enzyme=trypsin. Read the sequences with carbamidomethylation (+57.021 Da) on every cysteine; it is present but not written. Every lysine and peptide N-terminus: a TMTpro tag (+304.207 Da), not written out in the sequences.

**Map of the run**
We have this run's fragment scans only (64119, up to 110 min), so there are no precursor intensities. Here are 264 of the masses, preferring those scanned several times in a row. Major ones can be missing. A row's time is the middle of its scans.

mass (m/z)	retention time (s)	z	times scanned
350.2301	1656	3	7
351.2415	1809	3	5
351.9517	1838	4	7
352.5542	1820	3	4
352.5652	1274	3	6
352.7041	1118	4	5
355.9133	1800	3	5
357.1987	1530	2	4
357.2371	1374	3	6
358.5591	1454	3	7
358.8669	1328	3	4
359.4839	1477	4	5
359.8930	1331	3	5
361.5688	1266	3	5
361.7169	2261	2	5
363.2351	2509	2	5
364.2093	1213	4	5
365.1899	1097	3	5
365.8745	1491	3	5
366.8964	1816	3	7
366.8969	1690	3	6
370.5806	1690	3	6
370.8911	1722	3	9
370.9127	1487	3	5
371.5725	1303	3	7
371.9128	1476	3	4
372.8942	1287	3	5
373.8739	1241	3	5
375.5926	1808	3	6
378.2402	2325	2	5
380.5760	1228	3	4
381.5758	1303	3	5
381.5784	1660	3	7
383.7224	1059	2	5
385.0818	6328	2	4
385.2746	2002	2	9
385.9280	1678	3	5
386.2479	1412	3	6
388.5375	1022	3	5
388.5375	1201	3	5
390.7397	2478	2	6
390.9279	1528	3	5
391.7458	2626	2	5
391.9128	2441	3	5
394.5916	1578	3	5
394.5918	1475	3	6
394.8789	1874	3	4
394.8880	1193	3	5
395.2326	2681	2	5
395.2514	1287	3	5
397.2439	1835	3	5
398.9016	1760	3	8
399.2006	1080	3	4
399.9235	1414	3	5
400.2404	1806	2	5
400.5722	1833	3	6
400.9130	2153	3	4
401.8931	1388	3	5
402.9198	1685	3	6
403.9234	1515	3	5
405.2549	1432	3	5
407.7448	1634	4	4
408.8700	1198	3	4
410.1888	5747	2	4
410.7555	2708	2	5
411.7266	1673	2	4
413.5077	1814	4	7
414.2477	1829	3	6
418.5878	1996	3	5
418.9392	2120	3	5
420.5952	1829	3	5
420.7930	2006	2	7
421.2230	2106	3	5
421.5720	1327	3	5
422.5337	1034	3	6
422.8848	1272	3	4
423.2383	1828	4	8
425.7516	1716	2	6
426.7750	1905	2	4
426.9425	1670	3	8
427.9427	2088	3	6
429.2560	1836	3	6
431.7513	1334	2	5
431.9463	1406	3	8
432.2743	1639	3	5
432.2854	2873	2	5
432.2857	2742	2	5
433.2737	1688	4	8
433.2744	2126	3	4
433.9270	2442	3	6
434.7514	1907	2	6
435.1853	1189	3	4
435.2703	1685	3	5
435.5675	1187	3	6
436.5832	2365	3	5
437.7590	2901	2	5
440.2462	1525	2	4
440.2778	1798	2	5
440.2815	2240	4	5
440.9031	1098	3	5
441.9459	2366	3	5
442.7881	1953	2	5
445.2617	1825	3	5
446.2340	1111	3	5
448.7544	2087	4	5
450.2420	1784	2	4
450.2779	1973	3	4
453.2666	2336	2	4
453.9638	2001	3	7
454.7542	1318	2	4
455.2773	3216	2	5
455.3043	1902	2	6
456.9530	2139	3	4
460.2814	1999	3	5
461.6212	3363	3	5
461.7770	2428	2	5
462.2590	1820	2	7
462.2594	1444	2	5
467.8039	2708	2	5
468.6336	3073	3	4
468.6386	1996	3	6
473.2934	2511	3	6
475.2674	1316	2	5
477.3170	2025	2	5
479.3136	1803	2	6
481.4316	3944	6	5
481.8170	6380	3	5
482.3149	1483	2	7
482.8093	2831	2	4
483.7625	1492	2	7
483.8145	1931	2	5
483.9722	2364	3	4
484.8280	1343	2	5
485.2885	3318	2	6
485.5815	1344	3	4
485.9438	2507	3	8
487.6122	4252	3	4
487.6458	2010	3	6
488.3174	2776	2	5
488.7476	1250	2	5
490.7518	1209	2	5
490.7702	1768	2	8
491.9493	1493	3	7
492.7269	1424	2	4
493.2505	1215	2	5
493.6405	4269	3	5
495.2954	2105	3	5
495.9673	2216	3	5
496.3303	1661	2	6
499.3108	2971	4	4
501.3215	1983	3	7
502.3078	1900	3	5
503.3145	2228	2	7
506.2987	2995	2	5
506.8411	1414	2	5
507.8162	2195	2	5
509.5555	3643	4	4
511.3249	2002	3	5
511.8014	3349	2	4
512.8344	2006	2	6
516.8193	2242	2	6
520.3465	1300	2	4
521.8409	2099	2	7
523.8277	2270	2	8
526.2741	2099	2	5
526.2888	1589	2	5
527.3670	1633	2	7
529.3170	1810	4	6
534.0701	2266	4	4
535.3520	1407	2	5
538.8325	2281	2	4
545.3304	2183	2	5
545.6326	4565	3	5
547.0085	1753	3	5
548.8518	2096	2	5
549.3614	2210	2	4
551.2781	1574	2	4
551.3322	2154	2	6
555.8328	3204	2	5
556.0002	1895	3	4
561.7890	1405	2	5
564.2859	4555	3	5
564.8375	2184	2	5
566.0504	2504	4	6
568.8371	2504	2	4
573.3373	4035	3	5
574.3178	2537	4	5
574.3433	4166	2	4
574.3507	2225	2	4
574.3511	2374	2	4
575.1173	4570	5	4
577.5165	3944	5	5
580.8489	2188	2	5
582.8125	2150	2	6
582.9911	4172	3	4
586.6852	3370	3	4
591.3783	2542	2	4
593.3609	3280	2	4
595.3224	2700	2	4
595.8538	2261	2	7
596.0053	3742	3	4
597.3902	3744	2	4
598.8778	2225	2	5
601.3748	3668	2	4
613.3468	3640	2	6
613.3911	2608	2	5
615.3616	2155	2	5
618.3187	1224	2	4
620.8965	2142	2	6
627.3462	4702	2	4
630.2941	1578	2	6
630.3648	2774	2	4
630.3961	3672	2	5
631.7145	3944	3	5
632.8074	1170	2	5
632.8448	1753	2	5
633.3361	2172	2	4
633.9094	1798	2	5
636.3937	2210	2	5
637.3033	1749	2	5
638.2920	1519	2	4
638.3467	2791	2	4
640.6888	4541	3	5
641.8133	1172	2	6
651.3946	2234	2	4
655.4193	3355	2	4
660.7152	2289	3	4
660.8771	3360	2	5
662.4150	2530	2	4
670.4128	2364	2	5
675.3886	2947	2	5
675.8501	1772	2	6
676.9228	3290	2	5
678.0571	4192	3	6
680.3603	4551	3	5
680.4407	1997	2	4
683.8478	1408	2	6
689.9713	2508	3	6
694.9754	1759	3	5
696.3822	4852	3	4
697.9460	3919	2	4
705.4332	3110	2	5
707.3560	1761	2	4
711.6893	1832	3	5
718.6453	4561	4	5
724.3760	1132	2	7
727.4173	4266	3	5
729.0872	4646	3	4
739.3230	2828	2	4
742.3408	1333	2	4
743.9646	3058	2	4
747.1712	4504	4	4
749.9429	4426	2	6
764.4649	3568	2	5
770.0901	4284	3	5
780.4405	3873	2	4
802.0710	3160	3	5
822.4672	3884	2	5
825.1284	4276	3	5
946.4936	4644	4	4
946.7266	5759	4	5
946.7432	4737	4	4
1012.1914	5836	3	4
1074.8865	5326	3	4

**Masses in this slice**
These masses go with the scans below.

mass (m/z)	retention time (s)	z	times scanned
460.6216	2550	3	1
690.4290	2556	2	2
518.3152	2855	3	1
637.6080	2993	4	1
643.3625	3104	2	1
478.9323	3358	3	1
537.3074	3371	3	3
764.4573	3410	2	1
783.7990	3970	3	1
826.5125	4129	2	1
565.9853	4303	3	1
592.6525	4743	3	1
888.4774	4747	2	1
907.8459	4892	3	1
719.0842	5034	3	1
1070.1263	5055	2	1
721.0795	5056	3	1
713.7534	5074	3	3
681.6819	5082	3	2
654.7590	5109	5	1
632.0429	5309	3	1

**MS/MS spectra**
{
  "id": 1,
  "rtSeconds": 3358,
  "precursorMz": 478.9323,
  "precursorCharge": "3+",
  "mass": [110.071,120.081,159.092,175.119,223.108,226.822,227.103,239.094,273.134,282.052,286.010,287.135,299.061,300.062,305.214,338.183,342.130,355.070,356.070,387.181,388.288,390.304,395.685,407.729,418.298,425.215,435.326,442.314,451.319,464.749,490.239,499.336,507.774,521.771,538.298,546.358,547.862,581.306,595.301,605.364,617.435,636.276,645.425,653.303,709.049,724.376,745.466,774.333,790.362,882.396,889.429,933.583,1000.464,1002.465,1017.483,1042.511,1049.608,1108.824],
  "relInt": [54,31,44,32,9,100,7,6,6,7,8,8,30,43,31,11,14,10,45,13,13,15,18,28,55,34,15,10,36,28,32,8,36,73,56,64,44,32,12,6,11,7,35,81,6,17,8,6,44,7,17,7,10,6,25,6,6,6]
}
Candidates, best first:
1) IQVHYWER (99%)
Fragment assignments:
  110.071 immonium H
  159.092 immonium W
  175.119 y1
  287.135 y2-NH3
  305.214 tag ion
  390.304 a1
  395.685 y5^2
  418.298 b1
  490.239 y3
  546.358 b2
  617.435 a3
  636.276 y4-NH3
  645.425 b3
  653.303 y4
  790.362 y5
  889.429 y6
  1000.464 y7-NH3
  1017.483 y7

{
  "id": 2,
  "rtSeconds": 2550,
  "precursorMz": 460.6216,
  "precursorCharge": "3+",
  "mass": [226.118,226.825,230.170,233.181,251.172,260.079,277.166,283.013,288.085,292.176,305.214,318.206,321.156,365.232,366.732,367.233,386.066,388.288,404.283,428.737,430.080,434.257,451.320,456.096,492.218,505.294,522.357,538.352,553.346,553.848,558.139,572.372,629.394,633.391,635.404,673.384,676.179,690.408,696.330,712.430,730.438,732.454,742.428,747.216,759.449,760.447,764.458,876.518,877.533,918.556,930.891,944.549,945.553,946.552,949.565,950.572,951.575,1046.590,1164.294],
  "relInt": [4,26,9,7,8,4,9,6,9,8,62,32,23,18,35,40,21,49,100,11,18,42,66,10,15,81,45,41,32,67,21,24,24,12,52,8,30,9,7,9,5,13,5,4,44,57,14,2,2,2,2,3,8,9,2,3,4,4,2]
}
Candidates, best first:
1) VPAGTQAK (99%)
Fragment assignments:
  226.118 internal PAG
  305.214 tag ion
  367.233 y4-H2O^2
  404.283 b1
  451.320 y1
  522.357 y2
  572.372 b3
  629.394 b4
  633.391 y3-NH3
  712.430 b5-H2O
  730.438 b5

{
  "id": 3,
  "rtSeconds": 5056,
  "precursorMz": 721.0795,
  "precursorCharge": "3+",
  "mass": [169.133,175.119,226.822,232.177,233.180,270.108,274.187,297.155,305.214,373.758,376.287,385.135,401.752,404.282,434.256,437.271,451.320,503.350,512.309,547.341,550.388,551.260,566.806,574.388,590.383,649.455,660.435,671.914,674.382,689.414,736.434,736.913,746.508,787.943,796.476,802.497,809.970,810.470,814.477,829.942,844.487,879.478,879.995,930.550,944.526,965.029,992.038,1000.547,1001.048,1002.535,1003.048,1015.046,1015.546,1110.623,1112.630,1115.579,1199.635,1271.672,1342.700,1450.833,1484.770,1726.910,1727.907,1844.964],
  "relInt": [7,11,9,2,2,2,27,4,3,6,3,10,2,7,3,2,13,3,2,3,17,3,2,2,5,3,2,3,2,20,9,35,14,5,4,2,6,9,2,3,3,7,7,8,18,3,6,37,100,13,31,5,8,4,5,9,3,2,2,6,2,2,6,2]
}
Candidates, best first: no confident match

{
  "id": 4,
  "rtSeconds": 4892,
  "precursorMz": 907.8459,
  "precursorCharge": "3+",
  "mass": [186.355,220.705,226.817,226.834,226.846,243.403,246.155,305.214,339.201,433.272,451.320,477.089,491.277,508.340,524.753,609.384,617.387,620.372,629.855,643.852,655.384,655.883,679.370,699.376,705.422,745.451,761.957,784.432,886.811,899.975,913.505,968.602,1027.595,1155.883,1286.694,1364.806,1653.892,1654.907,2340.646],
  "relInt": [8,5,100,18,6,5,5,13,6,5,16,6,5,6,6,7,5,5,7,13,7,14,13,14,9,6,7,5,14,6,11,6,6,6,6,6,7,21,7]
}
Candidates, best first:
1) LRDVAPNSEAPLQITLPQLDAR (90%)
Fragment assignments:
  246.155 y2
  305.214 tag ion
  643.852 b9^2
  679.370 b10^2
  699.376 y6
  784.432 b12^2
  913.505 y8
  1286.694 b9

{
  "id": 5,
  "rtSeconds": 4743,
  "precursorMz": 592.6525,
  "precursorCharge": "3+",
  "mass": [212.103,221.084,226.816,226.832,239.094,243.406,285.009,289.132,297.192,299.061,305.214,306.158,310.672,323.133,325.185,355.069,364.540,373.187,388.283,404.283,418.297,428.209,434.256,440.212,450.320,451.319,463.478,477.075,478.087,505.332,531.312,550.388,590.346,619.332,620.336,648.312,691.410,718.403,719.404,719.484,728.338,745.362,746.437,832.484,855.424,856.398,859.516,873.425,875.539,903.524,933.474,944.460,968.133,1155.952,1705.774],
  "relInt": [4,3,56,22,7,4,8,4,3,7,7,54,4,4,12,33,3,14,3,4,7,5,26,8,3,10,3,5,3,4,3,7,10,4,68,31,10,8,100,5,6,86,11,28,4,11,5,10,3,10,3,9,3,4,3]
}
Candidates, best first:
1) EWVLAQPGGLDMR (99%)
Fragment assignments:
  212.103 internal PGG
  289.132 y2-NH3
  305.214 tag ion
  306.158 y2
  325.185 internal PGGL
  373.187 y7^2
  428.209 y8-H2O^2
  434.256 b1
  440.212 internal PGGLD
  620.336 b2
  648.312 y6
  691.410 a3
  719.404 b3
  728.338 y7-NH3
  745.362 y7
  832.484 b4
  856.398 y8-NH3
  873.425 y8
  903.524 b5
  944.460 y9

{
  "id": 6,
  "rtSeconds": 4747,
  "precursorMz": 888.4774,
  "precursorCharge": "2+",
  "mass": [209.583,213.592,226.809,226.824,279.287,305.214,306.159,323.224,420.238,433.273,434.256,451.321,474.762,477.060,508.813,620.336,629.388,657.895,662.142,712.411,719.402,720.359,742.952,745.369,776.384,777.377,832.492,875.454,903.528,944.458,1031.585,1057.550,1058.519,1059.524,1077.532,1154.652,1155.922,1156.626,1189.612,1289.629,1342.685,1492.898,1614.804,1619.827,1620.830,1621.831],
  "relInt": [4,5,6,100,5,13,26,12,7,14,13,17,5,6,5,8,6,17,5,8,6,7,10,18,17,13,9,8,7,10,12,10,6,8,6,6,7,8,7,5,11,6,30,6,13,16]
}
The same neutral mass as scan 5, in a different charge state and at about the same time. Recurring here: that scan's b1, b2, b3, b4, b5, y2, y7 and y9.
Candidates, best first:
1) EWVLAQPGGLDMR (99%)
Fragment assignments:
  305.214 tag ion
  306.159 y2
  434.256 b1
  620.336 b2
  719.402 b3
  745.369 y7
  832.492 b4
  903.528 b5
  944.458 y9
  1031.585 b6
  1057.550 y10
  1156.626 y11
  1342.685 y12

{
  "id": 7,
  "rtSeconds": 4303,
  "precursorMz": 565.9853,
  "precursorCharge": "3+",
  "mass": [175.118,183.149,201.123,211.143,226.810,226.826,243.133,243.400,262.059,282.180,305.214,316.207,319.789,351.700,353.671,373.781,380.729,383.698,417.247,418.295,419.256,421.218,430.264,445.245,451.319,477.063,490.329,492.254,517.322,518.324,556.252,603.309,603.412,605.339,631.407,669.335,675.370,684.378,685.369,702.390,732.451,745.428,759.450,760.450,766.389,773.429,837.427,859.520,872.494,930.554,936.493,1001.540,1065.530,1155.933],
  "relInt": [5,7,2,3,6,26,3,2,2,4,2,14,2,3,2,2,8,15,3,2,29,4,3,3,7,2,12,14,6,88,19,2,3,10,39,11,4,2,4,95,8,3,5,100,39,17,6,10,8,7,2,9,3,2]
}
Candidates, best first:
1) NVIEVAPLAYM(+15.99)R (99%)
Fragment assignments:
  175.118 y1
  183.149 internal PL-CO
  211.143 internal PL
  243.133 internal IE
  282.180 internal APL
  305.214 tag ion
  351.700 y6-CH4SO^2
  383.698 y6^2
  419.256 b1
  421.218 y3-CH4SO
  445.245 internal PLAY
  490.329 a2
  492.254 y4-CH4SO
  518.324 b2
  556.252 y4
  603.412 a3
  605.339 y5-CH4SO
  631.407 b3
  669.335 y5
  702.390 y6-CH4SO
  732.451 a4
  760.450 b4
  766.389 y6
  773.429 y7-CH4SO
  837.427 y7
  859.520 b5
  872.494 y8-CH4SO
  930.554 b6
  936.493 y8
  1001.540 y9-CH4SO
  1065.530 y9

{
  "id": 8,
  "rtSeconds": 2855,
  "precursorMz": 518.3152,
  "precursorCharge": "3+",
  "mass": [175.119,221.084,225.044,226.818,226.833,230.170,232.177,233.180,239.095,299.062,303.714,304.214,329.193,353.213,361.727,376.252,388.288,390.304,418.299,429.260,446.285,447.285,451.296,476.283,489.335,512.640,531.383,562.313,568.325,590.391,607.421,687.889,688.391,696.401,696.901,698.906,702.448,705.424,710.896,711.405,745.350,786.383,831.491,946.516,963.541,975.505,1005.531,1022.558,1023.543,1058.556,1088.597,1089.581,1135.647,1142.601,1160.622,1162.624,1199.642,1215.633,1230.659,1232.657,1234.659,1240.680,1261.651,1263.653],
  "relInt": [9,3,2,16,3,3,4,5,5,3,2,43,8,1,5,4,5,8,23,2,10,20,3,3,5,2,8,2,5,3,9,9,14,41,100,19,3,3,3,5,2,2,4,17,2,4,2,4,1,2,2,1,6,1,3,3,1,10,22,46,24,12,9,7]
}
Candidates, best first:
1) ILNGEDKR (99%)
Fragment assignments:
  175.119 y1
  304.214 y2^2
  353.213 y3-NH3^2
  361.727 y3^2
  390.304 a1
  418.299 b1
  512.640 precursor-NH3^3
  531.383 b2
  568.325 y7^2
  590.391 y2-NH3
  607.421 y2
  702.448 b4
  705.424 y3-NH3
  831.491 b5
  946.516 b6
  1005.531 y6-NH3
  1022.558 y6
  1135.647 y7

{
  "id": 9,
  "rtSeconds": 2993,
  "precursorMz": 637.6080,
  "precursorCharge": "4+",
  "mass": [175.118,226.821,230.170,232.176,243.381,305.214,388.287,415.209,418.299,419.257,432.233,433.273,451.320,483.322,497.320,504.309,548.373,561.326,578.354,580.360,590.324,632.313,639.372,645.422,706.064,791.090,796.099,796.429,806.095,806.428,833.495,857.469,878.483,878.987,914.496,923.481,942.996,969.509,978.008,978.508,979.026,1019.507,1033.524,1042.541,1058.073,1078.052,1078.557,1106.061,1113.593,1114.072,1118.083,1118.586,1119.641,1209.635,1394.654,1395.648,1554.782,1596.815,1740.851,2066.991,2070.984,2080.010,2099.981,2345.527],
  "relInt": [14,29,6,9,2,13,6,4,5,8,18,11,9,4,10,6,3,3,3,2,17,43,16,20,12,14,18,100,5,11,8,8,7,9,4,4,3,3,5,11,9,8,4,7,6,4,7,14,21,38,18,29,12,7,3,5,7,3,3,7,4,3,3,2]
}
Candidates, best first:
1) QAGKPYDKDAEWAR (99%)
Fragment assignments:
  175.118 y1
  305.214 tag ion
  415.209 y3-NH3
  432.233 y3
  433.273 b1
  497.320 b4^2
  504.309 b2
  561.326 b3
  590.324 y7^2
  632.313 y5
  639.372 b9^3
  706.064 b11^3
  923.481 internal PYDKD
  1058.073 y13^2
  1554.782 y10

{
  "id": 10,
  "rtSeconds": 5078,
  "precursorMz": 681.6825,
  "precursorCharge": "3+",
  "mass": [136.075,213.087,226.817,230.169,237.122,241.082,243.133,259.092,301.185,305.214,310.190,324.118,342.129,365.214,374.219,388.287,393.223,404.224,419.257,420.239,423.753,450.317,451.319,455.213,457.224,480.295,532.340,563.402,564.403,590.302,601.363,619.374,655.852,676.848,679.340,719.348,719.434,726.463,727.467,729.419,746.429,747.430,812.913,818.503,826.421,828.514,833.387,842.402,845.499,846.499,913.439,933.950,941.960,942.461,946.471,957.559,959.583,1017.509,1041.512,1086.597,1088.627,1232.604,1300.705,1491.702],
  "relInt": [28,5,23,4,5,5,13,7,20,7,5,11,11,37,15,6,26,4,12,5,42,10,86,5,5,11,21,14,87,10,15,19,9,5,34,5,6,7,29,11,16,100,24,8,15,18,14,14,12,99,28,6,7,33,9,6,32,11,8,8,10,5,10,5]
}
Candidates, best first:
1) AMGDYAIALNEWAASR (90%)
Fragment assignments:
  136.075 immonium Y
  305.214 tag ion
  404.224 y4
  590.302 y5
  679.340 b4
  719.348 y6
  833.387 y7
  842.402 b5
  913.439 b6
  946.471 y8
  1017.509 y9

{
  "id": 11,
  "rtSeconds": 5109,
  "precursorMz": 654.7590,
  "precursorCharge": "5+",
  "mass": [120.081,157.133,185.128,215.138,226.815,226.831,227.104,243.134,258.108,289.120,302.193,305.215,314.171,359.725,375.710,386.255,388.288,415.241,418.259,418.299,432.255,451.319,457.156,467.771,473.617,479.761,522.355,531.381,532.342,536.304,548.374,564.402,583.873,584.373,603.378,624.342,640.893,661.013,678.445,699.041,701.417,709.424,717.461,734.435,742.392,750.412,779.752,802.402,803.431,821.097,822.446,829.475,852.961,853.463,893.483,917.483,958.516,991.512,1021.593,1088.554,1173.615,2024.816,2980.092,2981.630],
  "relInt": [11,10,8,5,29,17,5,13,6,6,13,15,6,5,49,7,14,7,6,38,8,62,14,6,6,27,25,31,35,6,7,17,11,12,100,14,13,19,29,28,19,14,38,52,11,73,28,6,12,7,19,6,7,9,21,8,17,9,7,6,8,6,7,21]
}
Candidates, best first:
1) GLGAM(+15.99)IAIELFEDGDHNKPDAK (98%)
Fragment assignments:
  120.081 immonium F
  305.215 tag ion
  314.171 internal AIE
  451.319 y1
  522.355 y2
  532.342 b3
  583.873 y5^2
  584.373 y5^2 iso1
  603.378 b4
  640.893 y6^2
  661.013 y12^3
  709.424 y7^2
  734.435 y4
  750.412 b5
  852.961 y10^2
  853.463 y10^2 iso1
  917.483 y11^2

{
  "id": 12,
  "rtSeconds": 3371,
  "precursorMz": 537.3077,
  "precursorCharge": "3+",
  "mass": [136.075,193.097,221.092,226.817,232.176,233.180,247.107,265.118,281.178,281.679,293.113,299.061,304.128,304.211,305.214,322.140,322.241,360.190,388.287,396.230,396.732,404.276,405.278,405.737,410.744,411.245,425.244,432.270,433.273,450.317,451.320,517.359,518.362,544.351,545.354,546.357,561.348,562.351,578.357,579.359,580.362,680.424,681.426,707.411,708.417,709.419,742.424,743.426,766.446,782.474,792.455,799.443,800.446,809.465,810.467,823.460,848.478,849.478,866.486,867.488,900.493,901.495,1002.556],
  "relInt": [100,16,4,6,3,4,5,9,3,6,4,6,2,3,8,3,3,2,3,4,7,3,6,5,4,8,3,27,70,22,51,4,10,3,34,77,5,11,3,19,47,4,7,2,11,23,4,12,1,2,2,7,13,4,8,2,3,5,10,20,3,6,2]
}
Candidates, best first:
1) QLYTGYEK (99%)
Fragment assignments:
  136.075 immonium Y
  193.097 internal GY-CO
  221.092 internal GY
  247.107 internal YT-H2O
  265.118 internal YT
  281.679 y2-H2O^2
  293.113 internal YE
  304.128 internal YTG-H2O
  305.214 tag ion
  322.140 internal YTG
  405.278 a1
  433.273 b1
  451.320 y1
  518.362 a2
  546.357 b2
  562.351 y2-H2O
  580.362 y2
  681.426 a3
  709.419 b3
  743.426 y3
  782.474 a4
  792.455 b4-H2O
  800.446 y4
  810.467 b4
  849.478 b5-H2O
  867.488 b5
  901.495 y5

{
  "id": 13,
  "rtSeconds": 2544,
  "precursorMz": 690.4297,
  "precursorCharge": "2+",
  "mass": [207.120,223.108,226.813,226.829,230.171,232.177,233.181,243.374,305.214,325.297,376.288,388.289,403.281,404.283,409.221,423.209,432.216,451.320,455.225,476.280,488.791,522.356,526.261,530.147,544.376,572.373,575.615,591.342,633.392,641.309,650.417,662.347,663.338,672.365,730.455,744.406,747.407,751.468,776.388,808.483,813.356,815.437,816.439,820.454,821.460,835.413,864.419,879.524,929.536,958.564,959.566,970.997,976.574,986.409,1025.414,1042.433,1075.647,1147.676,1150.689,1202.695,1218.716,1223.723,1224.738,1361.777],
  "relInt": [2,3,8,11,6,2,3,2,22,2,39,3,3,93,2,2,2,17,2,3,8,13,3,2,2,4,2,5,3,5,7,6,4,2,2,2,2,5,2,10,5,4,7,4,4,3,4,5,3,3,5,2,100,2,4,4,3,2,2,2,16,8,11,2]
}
The same neutral mass as scan 2, in a different charge state and at about the same time. Recurring here: scan 2's b1, b3, y1 and y2.
Candidates, best first:
1) VPAGTQAK (99%)
Fragment assignments:
  305.214 tag ion
  376.288 a1
  404.283 b1
  451.320 y1
  455.225 internal PAGTQ
  488.791 y7^2
  522.356 y2
  526.261 internal PAGTQA
  544.376 a3
  572.373 b3
  633.392 y3-NH3
  650.417 y3
  751.468 y4
  808.483 y5
  879.524 y6
  929.536 b7
  958.564 y7-H2O
  976.574 y7

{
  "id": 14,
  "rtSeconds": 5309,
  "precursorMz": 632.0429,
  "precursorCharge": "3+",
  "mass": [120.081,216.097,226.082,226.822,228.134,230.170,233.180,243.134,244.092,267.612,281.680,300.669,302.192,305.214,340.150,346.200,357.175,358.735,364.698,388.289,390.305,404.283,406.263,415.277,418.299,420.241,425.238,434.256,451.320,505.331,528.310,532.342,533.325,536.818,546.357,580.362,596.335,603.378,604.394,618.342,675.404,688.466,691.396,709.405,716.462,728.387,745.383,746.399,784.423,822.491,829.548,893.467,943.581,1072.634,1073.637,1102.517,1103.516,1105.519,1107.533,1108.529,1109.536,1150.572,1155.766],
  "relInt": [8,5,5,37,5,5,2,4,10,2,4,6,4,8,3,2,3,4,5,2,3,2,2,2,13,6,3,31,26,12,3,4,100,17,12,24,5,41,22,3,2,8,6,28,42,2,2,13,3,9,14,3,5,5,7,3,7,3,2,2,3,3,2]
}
Candidates, best first:
1) IQGLLNELEEK (99%)
Fragment assignments:
  281.680 y2-H2O^2
  305.214 tag ion
  346.200 y3-H2O^2
  357.175 internal LNE
  390.305 a1
  418.299 b1
  451.320 y1
  546.357 b2
  580.362 y2
  603.378 b3
  688.466 a4
  691.396 y3-H2O
  709.405 y3
  716.462 b4
  822.491 y4
  829.548 b5
  943.581 b6
  1072.634 b7
  1073.637 b7 iso1

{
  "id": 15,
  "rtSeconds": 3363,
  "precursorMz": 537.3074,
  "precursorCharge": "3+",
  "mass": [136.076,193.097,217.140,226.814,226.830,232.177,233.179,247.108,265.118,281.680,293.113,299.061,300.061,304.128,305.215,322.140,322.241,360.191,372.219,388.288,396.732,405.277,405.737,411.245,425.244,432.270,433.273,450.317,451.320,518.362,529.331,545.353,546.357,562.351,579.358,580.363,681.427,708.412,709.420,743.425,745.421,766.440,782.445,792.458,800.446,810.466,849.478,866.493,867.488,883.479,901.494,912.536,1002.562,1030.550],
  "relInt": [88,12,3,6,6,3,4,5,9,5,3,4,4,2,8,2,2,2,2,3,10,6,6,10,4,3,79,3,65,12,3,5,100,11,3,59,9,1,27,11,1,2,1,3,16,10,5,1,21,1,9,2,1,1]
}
The same precursor as scan 12 and at about the same time. Recurring here: scan 12's b3, b4, b5, y1, y2, y3, y4 and y5.
Candidates, best first:
1) QLYTGYEK (99%)
Fragment assignments:
  136.076 immonium Y
  247.108 internal YT-H2O
  265.118 internal YT
  281.680 y2-H2O^2
  293.113 internal YE
  304.128 internal YTG-H2O
  305.215 tag ion
  322.140 internal YTG
  372.219 y3^2
  405.277 a1
  433.273 b1
  451.320 y1
  518.362 a2
  529.331 b2-NH3
  546.357 b2
  562.351 y2-H2O
  580.363 y2
  681.427 a3
  709.420 b3
  743.425 y3
  792.458 b4-H2O
  800.446 y4
  810.466 b4
  849.478 b5-H2O
  867.488 b5
  883.479 y5-H2O
  901.494 y5
  1002.562 a6
  1030.550 b6

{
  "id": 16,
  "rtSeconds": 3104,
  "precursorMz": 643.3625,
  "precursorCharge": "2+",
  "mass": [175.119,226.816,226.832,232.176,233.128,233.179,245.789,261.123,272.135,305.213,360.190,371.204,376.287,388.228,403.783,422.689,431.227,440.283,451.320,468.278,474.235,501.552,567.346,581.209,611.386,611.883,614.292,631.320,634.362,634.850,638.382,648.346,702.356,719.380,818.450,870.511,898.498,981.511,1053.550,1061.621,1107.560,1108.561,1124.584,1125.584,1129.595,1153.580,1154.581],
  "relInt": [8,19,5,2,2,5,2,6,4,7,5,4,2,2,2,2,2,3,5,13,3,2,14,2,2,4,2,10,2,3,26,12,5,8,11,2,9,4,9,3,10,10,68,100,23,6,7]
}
Candidates, best first:
1) YVAPYVNR (98%)
Fragment assignments:
  175.119 y1
  272.135 y2-NH3
  305.213 tag ion
  360.190 internal PYV
  371.204 y3-NH3
  388.228 y3
  431.227 internal VAPY
  440.283 a1
  468.278 b1
  474.235 internal PYVN
  567.346 b2
  631.320 y5-NH3
  634.362 precursor-H2O^2
  634.850 precursor-NH3^2
  638.382 b3
  648.346 y5
  702.356 y6-NH3
  719.380 y6
  818.450 y7
  898.498 b5

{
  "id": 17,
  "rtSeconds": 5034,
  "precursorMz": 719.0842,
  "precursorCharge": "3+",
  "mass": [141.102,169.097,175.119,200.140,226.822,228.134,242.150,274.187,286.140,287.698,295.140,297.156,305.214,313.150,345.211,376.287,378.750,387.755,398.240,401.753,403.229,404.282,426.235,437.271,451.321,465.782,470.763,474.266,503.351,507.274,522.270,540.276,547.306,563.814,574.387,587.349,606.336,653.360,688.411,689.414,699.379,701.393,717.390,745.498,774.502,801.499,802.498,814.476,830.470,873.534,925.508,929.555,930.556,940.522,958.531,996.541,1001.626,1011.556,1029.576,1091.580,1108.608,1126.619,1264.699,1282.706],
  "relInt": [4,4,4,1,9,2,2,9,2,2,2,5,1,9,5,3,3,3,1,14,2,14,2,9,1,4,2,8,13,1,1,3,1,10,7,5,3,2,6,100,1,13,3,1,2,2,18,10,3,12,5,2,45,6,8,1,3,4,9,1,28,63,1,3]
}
Candidates, best first: no peptide assigned

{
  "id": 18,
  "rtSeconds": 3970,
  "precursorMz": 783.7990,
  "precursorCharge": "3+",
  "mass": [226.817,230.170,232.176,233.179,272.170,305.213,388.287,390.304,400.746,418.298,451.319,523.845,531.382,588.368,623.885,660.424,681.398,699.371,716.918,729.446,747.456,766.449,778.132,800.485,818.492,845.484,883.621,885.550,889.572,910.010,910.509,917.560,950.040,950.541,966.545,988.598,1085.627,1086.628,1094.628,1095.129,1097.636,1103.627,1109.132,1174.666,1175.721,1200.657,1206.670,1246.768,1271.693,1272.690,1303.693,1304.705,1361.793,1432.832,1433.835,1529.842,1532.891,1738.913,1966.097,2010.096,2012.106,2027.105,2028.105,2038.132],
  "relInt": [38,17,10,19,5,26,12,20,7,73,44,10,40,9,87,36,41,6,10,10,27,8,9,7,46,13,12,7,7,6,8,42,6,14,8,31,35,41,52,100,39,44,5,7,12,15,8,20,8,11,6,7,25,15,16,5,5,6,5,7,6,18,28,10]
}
Candidates, best first:
1) LIESAVAN(+0.98)AEYKK (99%)
Fragment assignments:
  305.213 tag ion
  390.304 a1
  418.298 b1
  451.319 y1
  523.845 y3^2
  531.382 b2
  588.368 y4^2
  623.885 y5^2
  660.424 b3
  681.398 y6^2
  716.918 y7^2
  729.446 b4-H2O
  747.456 b4
  766.449 y8^2
  778.132 precursor-NH3^3
  800.485 b5-H2O
  818.492 b5
  845.484 y10^2
  883.621 y2
  889.572 a6
  910.010 y11^2
  910.509 y11^2 iso1
  917.560 b6
  950.040 b12^2
  950.541 b12^2 iso1
  966.545 y12^2
  988.598 b7
  1085.627 b8-H2O
  1086.628 b8-H2O iso1
  1103.627 b8
  1174.666 b9
  1175.721 y4
  1246.768 y5
  1303.693 b10
  1304.705 b10 iso1
  1361.793 y6
  1432.832 y7
  1433.835 y7 iso1

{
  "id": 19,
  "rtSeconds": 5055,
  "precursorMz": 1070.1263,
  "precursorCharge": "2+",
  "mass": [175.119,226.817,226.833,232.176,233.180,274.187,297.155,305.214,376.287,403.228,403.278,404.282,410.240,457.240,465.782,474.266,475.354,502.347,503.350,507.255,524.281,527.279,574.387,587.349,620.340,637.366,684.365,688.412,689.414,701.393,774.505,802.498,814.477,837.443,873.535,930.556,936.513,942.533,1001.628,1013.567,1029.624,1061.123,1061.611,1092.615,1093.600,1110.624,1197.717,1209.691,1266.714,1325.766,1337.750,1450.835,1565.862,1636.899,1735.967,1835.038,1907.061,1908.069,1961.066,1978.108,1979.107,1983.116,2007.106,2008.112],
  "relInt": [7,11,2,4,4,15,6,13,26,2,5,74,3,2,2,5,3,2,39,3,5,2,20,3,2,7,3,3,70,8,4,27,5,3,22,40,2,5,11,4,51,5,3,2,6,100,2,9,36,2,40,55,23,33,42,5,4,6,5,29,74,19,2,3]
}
Candidates, best first:
1) VVADIAGVPAQINIAEVR (99%)
Fragment assignments:
  175.119 y1
  274.187 y2
  297.155 internal PAQ
  305.214 tag ion
  376.287 a1
  403.228 y3
  404.282 b1
  410.240 internal PAQI
  457.240 y4-NH3
  474.266 y4
  475.354 a2
  503.350 b2
  524.281 internal PAQIN
  574.387 b3
  587.349 y5
  637.366 internal PAQINI
  684.365 y6-NH3
  689.414 b4
  701.393 y6
  774.505 a5
  802.498 b5
  814.477 y7
  873.535 b6
  930.556 b7
  942.533 y8
  1001.628 a8
  1013.567 y9
  1029.624 b8
  1061.123 precursor-H2O^2
  1061.611 precursor-NH3^2
  1092.615 y10-H2O
  1093.600 y10-NH3
  1110.624 y10
  1197.717 b10
  1209.691 y11
  1266.714 y12
  1325.766 b11
  1337.750 y13
  1450.835 y14
  1565.862 y15
  1636.899 y16
  1735.967 y17

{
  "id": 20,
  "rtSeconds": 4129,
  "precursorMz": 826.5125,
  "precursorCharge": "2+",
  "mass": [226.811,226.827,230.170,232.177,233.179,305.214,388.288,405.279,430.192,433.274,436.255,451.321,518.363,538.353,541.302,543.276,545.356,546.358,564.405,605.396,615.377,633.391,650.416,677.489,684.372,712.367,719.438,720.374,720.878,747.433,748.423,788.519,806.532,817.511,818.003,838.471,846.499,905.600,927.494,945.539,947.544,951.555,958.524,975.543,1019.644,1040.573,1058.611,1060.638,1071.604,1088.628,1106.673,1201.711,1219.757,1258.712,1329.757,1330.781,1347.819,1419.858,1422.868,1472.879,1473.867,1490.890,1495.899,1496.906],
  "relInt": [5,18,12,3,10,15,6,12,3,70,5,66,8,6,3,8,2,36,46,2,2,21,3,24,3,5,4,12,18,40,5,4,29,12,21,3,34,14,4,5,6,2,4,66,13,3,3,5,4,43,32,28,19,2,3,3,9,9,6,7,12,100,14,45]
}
Candidates, best first:
1) QISNVEILK (99%)
Fragment assignments:
  305.214 tag ion
  405.279 a1
  430.192 internal SNVE
  433.274 b1
  451.321 y1
  518.363 a2
  546.358 b2
  564.405 y2
  605.396 a3
  615.377 b3-H2O
  633.391 b3
  677.489 y3
  719.438 a4
  747.433 b4
  788.519 y4-H2O
  806.532 y4
  817.511 precursor-H2O^2
  818.003 precursor-NH3^2
  846.499 b5
  905.600 y5
  947.544 a6
  958.524 b6-NH3
  975.543 b6
  1019.644 y6
  1060.638 a7
  1071.604 b7-NH3
  1088.628 b7
  1106.673 y7
  1201.711 b8
  1219.757 y8

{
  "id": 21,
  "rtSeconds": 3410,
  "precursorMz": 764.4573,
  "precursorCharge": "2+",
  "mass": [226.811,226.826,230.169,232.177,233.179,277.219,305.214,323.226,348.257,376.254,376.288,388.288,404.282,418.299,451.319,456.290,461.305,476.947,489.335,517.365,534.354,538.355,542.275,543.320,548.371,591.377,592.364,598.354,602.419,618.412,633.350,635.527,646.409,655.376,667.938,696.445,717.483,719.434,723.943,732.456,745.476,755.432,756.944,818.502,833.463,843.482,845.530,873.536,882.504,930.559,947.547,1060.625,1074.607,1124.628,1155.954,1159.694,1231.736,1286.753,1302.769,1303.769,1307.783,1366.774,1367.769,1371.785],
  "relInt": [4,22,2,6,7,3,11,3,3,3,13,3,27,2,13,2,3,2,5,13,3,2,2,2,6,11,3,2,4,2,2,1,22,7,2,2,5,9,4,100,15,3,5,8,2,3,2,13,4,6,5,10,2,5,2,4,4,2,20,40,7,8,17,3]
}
Candidates, best first:
1) VLEVQGM(+15.99)K (99%)
Fragment assignments:
  305.214 tag ion
  376.288 a1
  404.282 b1
  451.319 y1
  517.365 b2
  534.354 y2-CH4SO
  591.377 y3-CH4SO
  598.354 y2
  618.412 a3
  646.409 b3
  655.376 y3
  717.483 a4
  719.434 y4-CH4SO
  732.456 precursor-CH4SO^2
  745.476 b4
  818.502 y5-CH4SO
  873.536 b5
  882.504 y5
  930.559 b6
  947.547 y6-CH4SO
  1060.625 y7-CH4SO
  1124.628 y7

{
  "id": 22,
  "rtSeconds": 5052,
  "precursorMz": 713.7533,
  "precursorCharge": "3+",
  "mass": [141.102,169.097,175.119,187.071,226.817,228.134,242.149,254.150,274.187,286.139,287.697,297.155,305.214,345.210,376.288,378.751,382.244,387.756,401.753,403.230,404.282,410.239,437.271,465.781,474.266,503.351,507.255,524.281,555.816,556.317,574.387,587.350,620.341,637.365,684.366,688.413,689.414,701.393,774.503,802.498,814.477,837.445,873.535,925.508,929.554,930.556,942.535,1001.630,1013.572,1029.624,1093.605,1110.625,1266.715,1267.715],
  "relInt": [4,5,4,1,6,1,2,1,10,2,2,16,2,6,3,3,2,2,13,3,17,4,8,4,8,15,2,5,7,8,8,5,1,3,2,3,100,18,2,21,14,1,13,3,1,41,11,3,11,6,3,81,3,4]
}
The same neutral mass as scan 19, in a different charge state and at about the same time. Recurring here: that scan's y4, y5, y6, y7, y8, y9, y10 and y12.
Candidates, best first:
1) VVADIAGVPAQINIAEVR (99%)
Fragment assignments:
  141.102 internal PA-CO
  169.097 internal PA
  175.119 y1
  187.071 internal AD
  228.134 internal IN
  242.149 internal QI
  254.150 internal GVP
  274.187 y2
  286.139 internal VAD
  297.155 internal PAQ
  305.214 tag ion
  376.288 a1
  403.230 y3
  404.282 b1
  410.239 internal PAQI
  474.266 y4
  503.351 b2
  524.281 internal PAQIN
  555.816 y10^2
  556.317 y10^2 iso1
  574.387 b3
  587.350 y5
  637.365 internal PAQINI
  684.366 y6-NH3
  689.414 b4
  701.393 y6
  774.503 a5
  802.498 b5
  814.477 y7
  873.535 b6
  925.508 y8-NH3
  930.556 b7
  942.535 y8
  1001.630 a8
  1013.572 y9
  1029.624 b8
  1093.605 y10-NH3
  1110.625 y10
  1266.715 y12
  1267.715 y12 iso1

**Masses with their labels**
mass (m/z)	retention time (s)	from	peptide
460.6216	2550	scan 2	VPAGTQAK
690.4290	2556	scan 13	VPAGTQAK
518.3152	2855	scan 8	ILNGEDKR
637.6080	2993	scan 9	QAGKPYDKDAEWAR
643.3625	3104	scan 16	YVAPYVNR
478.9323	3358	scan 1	IQVHYWER
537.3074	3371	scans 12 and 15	QLYTGYEK
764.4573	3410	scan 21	VLEVQGM(+15.99)K
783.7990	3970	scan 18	LIESAVAN(+0.98)AEYKK
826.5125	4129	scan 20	QISNVEILK
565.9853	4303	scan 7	NVIEVAPLAYM(+15.99)R
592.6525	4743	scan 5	EWVLAQPGGLDMR
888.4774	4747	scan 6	EWVLAQPGGLDMR
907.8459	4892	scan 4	LRDVAPNSEAPLQITLPQLDAR
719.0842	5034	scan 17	no label
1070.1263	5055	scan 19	VVADIAGVPAQINIAEVR
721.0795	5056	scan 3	no label
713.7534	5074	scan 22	VVADIAGVPAQINIAEVR
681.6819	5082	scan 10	AMGDYAIALNEWAASR
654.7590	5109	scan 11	GLGAM(+15.99)IAIELFEDGDHNKPDAK
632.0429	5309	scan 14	IQGLLNELEEK